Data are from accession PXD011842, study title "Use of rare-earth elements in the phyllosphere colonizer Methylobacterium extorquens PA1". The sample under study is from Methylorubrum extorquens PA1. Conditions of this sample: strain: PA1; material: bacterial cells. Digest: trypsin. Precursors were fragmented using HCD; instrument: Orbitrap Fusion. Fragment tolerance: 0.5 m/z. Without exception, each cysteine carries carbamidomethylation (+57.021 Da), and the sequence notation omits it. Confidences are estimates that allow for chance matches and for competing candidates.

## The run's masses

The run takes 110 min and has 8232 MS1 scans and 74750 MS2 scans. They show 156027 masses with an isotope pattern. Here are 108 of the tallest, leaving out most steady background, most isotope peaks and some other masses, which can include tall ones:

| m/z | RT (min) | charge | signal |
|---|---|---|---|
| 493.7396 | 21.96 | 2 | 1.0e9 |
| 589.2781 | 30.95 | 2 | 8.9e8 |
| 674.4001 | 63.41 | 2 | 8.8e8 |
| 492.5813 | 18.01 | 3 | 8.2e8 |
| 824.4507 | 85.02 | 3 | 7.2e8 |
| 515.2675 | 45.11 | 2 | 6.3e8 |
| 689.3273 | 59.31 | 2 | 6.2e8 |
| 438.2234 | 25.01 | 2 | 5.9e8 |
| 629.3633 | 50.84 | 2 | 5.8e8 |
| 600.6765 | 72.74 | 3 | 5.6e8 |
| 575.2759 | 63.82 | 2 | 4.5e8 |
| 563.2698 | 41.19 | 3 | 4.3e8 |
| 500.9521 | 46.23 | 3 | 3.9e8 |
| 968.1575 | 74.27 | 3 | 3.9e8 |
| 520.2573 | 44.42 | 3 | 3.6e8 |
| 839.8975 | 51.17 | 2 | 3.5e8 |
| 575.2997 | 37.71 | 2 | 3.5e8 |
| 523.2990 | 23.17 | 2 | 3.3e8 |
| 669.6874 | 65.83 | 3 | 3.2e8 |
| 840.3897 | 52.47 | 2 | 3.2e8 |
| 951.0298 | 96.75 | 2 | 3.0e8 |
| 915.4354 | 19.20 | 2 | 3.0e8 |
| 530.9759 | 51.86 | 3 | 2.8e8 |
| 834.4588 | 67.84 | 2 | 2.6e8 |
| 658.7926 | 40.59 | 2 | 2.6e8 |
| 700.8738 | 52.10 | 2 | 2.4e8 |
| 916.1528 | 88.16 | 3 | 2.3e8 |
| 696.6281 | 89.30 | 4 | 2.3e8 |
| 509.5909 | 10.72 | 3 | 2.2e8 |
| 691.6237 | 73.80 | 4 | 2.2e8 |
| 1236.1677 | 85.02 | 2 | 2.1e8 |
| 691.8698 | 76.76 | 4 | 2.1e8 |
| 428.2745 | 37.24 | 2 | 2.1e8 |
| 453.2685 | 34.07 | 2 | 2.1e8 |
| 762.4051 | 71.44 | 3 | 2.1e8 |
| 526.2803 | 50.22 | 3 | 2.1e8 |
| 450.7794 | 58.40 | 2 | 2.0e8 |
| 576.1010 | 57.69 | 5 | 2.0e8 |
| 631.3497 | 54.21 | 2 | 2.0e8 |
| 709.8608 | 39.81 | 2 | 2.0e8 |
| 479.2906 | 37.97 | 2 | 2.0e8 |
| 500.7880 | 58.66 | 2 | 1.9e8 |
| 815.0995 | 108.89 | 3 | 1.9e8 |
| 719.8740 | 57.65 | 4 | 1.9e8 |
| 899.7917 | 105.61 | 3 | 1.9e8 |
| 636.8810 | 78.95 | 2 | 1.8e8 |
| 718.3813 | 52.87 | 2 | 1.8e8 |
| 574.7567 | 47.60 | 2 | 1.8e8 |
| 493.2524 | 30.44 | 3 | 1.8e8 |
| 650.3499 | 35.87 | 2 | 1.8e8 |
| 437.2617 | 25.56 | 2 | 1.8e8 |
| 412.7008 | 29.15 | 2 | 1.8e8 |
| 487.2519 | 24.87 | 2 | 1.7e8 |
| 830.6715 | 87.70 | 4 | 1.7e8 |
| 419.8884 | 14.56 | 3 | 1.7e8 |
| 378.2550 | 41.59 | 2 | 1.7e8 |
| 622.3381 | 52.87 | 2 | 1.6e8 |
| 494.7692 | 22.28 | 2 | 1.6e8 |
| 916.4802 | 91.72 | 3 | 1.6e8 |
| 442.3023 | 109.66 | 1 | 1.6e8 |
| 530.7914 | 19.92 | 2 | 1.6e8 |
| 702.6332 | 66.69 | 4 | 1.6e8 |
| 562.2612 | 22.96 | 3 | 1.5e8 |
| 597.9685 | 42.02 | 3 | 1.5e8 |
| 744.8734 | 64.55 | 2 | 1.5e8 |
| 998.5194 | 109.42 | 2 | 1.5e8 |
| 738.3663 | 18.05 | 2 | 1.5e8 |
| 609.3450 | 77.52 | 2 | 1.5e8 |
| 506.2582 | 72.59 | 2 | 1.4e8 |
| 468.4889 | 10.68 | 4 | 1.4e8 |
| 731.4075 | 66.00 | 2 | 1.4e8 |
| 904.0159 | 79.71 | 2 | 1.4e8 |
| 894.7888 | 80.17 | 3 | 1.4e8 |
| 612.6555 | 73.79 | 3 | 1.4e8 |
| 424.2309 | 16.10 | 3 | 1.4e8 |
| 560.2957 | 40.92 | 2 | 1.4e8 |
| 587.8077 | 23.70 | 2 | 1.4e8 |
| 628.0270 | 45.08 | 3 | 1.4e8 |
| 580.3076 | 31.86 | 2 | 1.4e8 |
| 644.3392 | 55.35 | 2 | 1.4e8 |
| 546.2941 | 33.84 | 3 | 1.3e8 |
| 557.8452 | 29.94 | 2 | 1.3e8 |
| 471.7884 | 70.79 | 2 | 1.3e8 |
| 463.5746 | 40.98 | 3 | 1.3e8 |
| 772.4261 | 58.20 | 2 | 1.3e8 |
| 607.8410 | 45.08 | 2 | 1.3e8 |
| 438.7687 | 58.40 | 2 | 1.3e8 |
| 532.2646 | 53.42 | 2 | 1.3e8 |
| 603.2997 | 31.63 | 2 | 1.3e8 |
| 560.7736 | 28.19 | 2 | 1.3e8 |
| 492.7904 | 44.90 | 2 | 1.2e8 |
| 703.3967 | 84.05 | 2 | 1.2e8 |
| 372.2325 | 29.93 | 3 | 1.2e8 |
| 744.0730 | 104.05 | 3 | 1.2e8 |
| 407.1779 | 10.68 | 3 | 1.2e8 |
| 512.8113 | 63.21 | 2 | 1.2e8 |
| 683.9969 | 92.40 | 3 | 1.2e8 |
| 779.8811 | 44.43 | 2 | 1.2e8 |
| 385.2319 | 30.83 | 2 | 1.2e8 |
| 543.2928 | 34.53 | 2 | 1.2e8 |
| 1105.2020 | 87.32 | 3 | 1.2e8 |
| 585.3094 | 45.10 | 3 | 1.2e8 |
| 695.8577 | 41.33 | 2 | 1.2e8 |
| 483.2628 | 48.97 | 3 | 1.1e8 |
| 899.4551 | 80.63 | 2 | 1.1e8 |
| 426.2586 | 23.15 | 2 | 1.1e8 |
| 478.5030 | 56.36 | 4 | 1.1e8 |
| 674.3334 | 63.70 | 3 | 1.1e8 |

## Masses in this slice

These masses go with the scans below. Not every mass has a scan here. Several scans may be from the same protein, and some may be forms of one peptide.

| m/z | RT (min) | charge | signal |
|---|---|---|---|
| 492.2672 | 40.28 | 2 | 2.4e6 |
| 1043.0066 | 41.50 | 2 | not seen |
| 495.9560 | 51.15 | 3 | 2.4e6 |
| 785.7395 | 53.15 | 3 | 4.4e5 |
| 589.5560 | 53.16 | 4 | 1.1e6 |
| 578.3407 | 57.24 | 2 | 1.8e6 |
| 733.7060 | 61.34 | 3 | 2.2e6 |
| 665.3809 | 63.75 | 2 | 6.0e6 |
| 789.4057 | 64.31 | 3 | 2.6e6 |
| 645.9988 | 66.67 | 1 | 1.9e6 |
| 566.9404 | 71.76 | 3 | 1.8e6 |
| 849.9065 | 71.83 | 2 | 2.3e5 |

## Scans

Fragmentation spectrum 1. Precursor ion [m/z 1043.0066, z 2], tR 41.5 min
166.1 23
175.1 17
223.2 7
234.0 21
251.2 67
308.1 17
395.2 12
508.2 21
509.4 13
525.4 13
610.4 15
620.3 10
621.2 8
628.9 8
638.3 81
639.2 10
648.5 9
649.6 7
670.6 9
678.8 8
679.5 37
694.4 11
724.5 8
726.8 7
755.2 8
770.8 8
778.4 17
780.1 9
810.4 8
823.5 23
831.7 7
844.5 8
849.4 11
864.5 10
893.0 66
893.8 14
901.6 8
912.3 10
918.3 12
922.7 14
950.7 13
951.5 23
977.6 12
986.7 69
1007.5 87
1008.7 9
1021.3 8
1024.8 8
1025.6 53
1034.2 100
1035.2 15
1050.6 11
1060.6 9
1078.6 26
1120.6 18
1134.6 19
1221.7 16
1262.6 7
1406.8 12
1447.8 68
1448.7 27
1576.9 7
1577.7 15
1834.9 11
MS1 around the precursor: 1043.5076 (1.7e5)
Likeliest peptide: IHGSNEPETIGTAVSSGCIR
Probability: 0.99
Lower-ranked matches: none in contention
Source protein: L,D-transpeptidase (KEC54_14920, A0A2N9AQX6, Methylorubrum extorquens)
Fragment ions:
m/z 175.1: y1+
m/z 223.2: a2+
m/z 251.2: b2+
m/z 308.1: b3+
m/z 395.2: b4+
m/z 610.4: a6+
m/z 620.3: b6-H2O+
m/z 638.3: b6+
m/z 639.2: b6+ isotope
m/z 679.5: y6+
m/z 724.5: y14++
m/z 778.4: y7+
m/z 780.1: y15-H2O++
m/z 810.4: b17-H2O++
m/z 849.4: y8+
m/z 864.5: b8+
m/z 918.3: y18++
m/z 950.7: y9+
m/z 977.6: y19-H2O++
m/z 986.7: y19++
m/z 1007.5: y10+
m/z 1008.7: y10+ isotope
m/z 1034.2: prec-H2O++
m/z 1050.6: a10+
m/z 1060.6: b10-H2O+
m/z 1078.6: b10+
m/z 1120.6: y11+
m/z 1221.7: y12+
m/z 1406.8: b14+
m/z 1447.8: y14+
m/z 1448.7: y14+ isotope
m/z 1576.9: y15+
m/z 1834.9: y18+

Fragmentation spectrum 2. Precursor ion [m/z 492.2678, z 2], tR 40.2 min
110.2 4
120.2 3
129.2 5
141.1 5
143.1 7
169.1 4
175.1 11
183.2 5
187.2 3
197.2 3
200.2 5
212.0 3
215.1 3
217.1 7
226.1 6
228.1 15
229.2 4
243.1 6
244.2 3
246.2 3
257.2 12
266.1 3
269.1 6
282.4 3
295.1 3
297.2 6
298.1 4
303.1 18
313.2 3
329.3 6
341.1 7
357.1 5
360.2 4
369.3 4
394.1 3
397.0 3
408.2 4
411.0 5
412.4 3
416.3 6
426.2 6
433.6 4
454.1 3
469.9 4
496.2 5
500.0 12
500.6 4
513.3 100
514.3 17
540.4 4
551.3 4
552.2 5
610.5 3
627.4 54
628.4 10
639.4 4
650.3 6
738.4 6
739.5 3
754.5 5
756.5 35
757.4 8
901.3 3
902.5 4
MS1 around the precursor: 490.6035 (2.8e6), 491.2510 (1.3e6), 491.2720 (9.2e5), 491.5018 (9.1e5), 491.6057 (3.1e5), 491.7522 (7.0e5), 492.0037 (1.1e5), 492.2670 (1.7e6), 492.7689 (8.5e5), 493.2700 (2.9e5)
Likeliest peptide: GGIENPLGAR
Probability: 0.99
Lower-ranked matches: none in contention
Source protein: L,D-transpeptidase (KEC54_14920, A0A2N9AQX6, Methylorubrum extorquens)
Fragment ions:
m/z 175.1: y1+
m/z 200.2: a3+
m/z 228.1: b3+
m/z 246.2: y2+
m/z 257.2: y5++
m/z 303.1: y3+
m/z 329.3: a4+
m/z 357.1: b4+
m/z 416.3: y4+
m/z 454.1: b5-NH3+
m/z 513.3: y5+
m/z 514.3: y5+ isotope
m/z 551.3: b6-NH3+
m/z 627.4: y6+
m/z 628.4: y6+ isotope
m/z 756.5: y7+
m/z 757.4: y7+ isotope

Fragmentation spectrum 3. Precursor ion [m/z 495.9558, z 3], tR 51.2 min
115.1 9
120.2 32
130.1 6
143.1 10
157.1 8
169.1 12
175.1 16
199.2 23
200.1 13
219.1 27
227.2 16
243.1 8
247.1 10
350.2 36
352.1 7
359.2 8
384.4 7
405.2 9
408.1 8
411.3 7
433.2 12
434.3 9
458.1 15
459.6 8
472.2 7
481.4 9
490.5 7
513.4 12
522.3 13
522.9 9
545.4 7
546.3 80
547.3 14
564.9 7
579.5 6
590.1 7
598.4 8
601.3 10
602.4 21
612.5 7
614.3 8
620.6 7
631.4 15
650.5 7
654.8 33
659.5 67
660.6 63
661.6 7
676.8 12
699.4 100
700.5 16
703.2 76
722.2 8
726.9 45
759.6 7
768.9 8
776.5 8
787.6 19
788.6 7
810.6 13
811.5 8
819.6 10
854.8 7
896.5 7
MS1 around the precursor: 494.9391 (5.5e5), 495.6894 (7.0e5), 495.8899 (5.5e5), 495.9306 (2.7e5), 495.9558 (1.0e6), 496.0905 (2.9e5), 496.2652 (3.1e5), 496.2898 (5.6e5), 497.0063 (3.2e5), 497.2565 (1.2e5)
Likeliest peptide: RLYLIQPGGEALR
Probability: 0.99
Lower-ranked matches: none in contention
Source protein: L,D-transpeptidase (KEC54_14920, A0A2N9AQX6, Methylorubrum extorquens)
Fragment ions:
m/z 157.1: y1-H2O+
m/z 175.1: y1+
m/z 350.2: y7++
m/z 359.2: y3+
m/z 405.2: a3+ or y8-H2O++
m/z 433.2: b3+
m/z 545.4: y5+
m/z 546.3: b4+
m/z 547.3: b4+ isotope
m/z 602.4: y6+
m/z 659.5: b5+
m/z 699.4: y7+
m/z 700.5: y7+ isotope
m/z 787.6: b6+
m/z 788.6: b6+ isotope

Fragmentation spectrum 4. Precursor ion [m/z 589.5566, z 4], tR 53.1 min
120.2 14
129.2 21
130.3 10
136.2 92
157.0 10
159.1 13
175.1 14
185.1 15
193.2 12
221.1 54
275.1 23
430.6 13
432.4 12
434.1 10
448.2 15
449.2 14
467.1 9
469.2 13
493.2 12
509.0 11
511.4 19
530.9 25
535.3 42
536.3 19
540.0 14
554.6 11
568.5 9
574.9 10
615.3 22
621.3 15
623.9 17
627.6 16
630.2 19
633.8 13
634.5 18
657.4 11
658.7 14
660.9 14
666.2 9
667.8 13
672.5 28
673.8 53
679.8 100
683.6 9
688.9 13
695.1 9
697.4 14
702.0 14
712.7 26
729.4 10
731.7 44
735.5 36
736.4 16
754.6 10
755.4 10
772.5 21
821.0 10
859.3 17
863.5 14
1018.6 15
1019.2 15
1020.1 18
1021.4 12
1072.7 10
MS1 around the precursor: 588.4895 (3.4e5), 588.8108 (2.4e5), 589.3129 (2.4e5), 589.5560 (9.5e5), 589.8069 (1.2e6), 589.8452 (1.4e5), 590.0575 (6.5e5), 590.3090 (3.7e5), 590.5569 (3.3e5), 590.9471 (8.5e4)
Likeliest peptide: YGVGVGRPGFTWGGTQTVTMKR
Probability: 0.99
Lower-ranked matches: none in contention
Source protein: L,D-transpeptidase (KEC54_14920, A0A2N9AQX6, Methylorubrum extorquens)
Fragment ions:
m/z 120.2: imm F
m/z 136.2: imm Y
m/z 159.1: imm W
m/z 175.1: y1+
m/z 193.2: a2+
m/z 221.1: b2+
m/z 432.4: y7++
m/z 511.4: y9++
m/z 535.3: y4+
m/z 536.3: y4+ isotope
m/z 540.0: y10++
m/z 627.6: y17+++
m/z 634.5: y5+
m/z 667.8: b13++
m/z 679.8: y19+++
m/z 683.6: y12++
m/z 712.7: y20+++
m/z 731.7: y21+++
m/z 735.5: y6+
m/z 736.4: y6+ isotope
m/z 863.5: y7+
m/z 1021.4: y9+

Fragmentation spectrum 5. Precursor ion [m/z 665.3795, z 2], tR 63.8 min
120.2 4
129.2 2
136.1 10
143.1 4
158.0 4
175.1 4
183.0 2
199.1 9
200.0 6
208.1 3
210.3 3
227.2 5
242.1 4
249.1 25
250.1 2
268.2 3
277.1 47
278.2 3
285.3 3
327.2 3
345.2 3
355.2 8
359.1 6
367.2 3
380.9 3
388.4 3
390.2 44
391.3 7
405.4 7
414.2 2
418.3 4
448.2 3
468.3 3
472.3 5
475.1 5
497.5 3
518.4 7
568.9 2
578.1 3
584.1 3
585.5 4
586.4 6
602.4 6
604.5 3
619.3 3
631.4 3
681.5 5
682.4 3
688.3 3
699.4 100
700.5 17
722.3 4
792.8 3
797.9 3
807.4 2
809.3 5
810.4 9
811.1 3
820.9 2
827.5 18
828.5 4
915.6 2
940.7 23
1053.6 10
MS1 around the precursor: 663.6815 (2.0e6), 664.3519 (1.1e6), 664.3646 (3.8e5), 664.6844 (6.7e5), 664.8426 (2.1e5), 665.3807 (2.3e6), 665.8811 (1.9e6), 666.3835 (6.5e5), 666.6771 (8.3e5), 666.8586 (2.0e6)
Compared with scan 3, this peptide measures about 156.10 Da lighter. Recurring here: scan 3's y1+, y3+, y6+ and y7+. Moved by the same mass: that scan's b3+ to 277.1 (b2+ here), b4+ to 390.2 (b3+ here), b6+ to 631.4 (b5+ here).
Likeliest peptide: LYLIQPGGEALR
Probability: 0.99
Lower-ranked matches: none in contention
Source protein: L,D-transpeptidase (KEC54_14920, A0A2N9AQX6, Methylorubrum extorquens)
Fragment ions:
m/z 136.1: imm Y
m/z 158.0: y1-NH3+
m/z 175.1: y1+
m/z 249.1: a2+
m/z 277.1: b2+
m/z 359.1: y3+
m/z 390.2: b3+
m/z 391.3: b3+ isotope
m/z 602.4: y6+
m/z 631.4: b5+
m/z 699.4: y7+
m/z 700.5: y7+ isotope
m/z 809.3: y8-H2O+
m/z 810.4: y8-NH3+
m/z 827.5: y8+
m/z 828.5: y8+ isotope
m/z 940.7: y9+
m/z 1053.6: y10+

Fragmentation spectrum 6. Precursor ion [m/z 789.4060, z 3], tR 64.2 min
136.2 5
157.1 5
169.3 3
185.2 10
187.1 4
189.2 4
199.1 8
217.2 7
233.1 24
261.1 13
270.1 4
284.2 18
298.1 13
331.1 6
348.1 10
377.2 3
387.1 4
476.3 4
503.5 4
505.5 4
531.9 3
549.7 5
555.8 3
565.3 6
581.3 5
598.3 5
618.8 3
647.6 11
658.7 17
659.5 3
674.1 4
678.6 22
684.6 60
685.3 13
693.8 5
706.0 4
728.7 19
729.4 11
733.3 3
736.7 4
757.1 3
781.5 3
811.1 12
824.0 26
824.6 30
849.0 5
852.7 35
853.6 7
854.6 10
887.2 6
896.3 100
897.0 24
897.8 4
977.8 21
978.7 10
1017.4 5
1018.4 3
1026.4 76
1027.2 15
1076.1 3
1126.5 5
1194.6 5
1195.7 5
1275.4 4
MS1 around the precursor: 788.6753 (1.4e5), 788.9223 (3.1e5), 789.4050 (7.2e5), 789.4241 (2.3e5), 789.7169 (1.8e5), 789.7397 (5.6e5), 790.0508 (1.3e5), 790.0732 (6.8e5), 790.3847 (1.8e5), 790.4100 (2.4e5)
Likeliest peptide: DTVPYSGPYAPGTIVVSTTERR
Probability: 0.99
Lower-ranked matches: none in contention
Source protein: L,D-transpeptidase (KEC54_14920, A0A2N9AQX6, Methylorubrum extorquens)
Fragment ions:
m/z 136.2: imm Y
m/z 189.2: a2+
m/z 199.1: b2-H2O+
m/z 217.2: b2+
m/z 298.1: b3-H2O+
m/z 331.1: y2+
m/z 581.3: y10++
m/z 658.7: y12++
m/z 684.6: y19+++
m/z 685.3: y13-NH3++ or y13-H2O++
m/z 693.8: y13++
m/z 824.0: y15++
m/z 852.7: y16++
m/z 896.3: y17++
m/z 977.8: y18++
m/z 1026.4: y19++

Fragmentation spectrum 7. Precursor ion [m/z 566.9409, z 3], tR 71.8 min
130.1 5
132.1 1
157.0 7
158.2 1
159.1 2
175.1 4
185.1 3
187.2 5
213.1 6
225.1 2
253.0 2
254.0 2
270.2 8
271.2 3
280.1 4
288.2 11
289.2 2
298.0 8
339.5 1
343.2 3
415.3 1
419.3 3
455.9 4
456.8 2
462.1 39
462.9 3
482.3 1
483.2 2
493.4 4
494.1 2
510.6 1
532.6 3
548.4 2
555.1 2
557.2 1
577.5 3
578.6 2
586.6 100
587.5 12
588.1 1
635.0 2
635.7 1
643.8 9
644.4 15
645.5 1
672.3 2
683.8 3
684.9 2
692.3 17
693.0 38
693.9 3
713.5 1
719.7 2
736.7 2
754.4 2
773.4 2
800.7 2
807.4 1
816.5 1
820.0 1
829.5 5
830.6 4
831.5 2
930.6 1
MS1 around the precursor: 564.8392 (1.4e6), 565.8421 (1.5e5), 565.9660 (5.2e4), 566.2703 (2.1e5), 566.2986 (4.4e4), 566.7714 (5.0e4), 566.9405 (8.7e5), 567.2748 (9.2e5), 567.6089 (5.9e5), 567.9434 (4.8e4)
Likeliest peptide: EWPDWRPPSEMLR
Probability: 0.99
Lower-ranked matches: none in contention
Source protein: L,D-transpeptidase (KEC54_14920, A0A2N9AQX6, Methylorubrum extorquens)
Fragment ions:
m/z 157.0: y1-H2O+
m/z 175.1: y1+
m/z 270.2: y2-H2O+
m/z 288.2: y2+
m/z 298.0: b2-H2O+
m/z 419.3: y3+
m/z 462.1: y11+++
m/z 493.4: y8++
m/z 577.5: y9-H2O++
m/z 586.6: y9++
m/z 643.8: y10++
m/z 692.3: y11++
m/z 829.5: y7+

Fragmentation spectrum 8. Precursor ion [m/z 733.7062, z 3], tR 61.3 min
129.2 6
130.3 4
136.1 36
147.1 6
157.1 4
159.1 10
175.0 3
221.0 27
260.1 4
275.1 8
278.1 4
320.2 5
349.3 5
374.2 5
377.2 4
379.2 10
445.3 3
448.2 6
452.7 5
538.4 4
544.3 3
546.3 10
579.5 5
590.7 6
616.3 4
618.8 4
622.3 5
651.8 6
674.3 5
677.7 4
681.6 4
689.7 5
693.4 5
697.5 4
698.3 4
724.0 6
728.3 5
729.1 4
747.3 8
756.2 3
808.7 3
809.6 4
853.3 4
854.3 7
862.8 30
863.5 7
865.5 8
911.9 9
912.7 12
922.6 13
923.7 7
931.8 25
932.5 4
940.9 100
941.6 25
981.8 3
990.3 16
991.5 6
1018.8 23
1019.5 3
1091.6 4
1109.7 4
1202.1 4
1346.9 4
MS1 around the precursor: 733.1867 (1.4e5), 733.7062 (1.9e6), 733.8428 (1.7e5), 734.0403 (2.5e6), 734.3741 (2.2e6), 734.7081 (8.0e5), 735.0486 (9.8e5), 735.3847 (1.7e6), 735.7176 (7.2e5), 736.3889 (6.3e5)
Against scan 4, this peptide measures about 156.10 Da lighter. Recurring here: that scan's b2+. Moved by the same mass: scan 4's y4+ to 379.2 (y3+ here), y6+ to 579.5 (y5+ here), y9+ to 865.5 (y8+ here).
Likeliest peptide: YGVGVGRPGFTWGGTQTVTMK
Probability: 0.99
Lower-ranked matches: none in contention
Source protein: L,D-transpeptidase (KEC54_14920, A0A2N9AQX6, Methylorubrum extorquens)
Fragment ions:
m/z 136.1: imm Y
m/z 147.1: y1+
m/z 159.1: imm W
m/z 221.0: b2+
m/z 278.1: y2+
m/z 320.2: b3+
m/z 377.2: b4+
m/z 379.2: y3+
m/z 546.3: b11++
m/z 579.5: y5+
m/z 756.2: y14++
m/z 862.8: y16++
m/z 865.5: y8+
m/z 911.9: y17++
m/z 922.6: y9+
m/z 923.7: y9+ isotope
m/z 931.8: y18-H2O++ or y18-NH3++
m/z 940.9: y18++
m/z 990.3: y19++ or b10+
m/z 1018.8: y20++
m/z 1091.6: b11+

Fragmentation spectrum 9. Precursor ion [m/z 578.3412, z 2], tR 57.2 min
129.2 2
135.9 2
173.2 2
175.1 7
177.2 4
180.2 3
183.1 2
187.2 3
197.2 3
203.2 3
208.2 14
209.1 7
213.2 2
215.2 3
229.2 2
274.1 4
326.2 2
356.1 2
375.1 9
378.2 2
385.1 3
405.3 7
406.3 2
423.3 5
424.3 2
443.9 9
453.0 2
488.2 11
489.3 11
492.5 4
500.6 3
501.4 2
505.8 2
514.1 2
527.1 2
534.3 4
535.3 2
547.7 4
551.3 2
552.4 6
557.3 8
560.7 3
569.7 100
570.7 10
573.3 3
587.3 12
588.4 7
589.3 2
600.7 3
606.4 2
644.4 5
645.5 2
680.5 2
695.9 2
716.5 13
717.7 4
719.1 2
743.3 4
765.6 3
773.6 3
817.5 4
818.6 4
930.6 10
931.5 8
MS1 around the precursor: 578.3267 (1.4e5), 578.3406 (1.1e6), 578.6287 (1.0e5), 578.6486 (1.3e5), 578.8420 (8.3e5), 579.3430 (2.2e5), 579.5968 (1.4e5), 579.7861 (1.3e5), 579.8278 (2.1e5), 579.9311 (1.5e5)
Likeliest peptide: QPLTEVLTVR
Probability: 0.99
Lower-ranked matches: none in contention
Source protein: L,D-transpeptidase (KEC54_14920, A0A2N9AQX6, Methylorubrum extorquens)
Fragment ions:
m/z 175.1: y1+
m/z 208.2: b2-H2O+
m/z 274.1: y2+
m/z 375.1: y3+
m/z 423.3: b4-NH3+
m/z 488.2: y4+
m/z 551.3: b5-H2O+
m/z 569.7: prec-H2O++
m/z 587.3: y5+
m/z 716.5: y6+
m/z 717.7: y6+ isotope
m/z 817.5: y7+
m/z 930.6: y8+

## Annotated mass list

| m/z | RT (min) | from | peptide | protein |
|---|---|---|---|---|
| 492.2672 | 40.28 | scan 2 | GGIENPLGAR | L,D-transpeptidase (A0A2N9AQX6) |
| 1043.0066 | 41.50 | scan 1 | IHGSNEPETIGTAVSSGCIR | L,D-transpeptidase (A0A2N9AQX6) |
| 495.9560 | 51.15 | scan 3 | RLYLIQPGGEALR | L,D-transpeptidase (A0A2N9AQX6) |
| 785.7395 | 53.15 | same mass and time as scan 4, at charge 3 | YGVGVGRPGFTWGGTQTVTMKR | L,D-transpeptidase (A0A2N9AQX6) |
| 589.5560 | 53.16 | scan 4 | YGVGVGRPGFTWGGTQTVTMKR | L,D-transpeptidase (A0A2N9AQX6) |
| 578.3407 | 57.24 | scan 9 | QPLTEVLTVR | L,D-transpeptidase (A0A2N9AQX6) |
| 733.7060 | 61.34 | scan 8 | YGVGVGRPGFTWGGTQTVTMK | L,D-transpeptidase (A0A2N9AQX6) |
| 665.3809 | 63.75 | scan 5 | LYLIQPGGEALR | L,D-transpeptidase (A0A2N9AQX6) |
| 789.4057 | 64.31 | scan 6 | DTVPYSGPYAPGTIVVSTTERR | L,D-transpeptidase (A0A2N9AQX6) |
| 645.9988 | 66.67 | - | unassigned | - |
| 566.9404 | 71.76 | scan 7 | EWPDWRPPSEMLR | L,D-transpeptidase (A0A2N9AQX6) |
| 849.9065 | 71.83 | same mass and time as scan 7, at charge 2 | EWPDWRPPSEMLR | L,D-transpeptidase (A0A2N9AQX6) |

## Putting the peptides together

- Scans 1, 2, 3, 4, 5, 6, 7, 8 and 9: 9 peptides of L,D-transpeptidase (KEC54_14920, A0A2N9AQX6, Methylorubrum extorquens). These scans cover residues 33-42, 81-149, 160-169 and 180-199 of its 222 residues.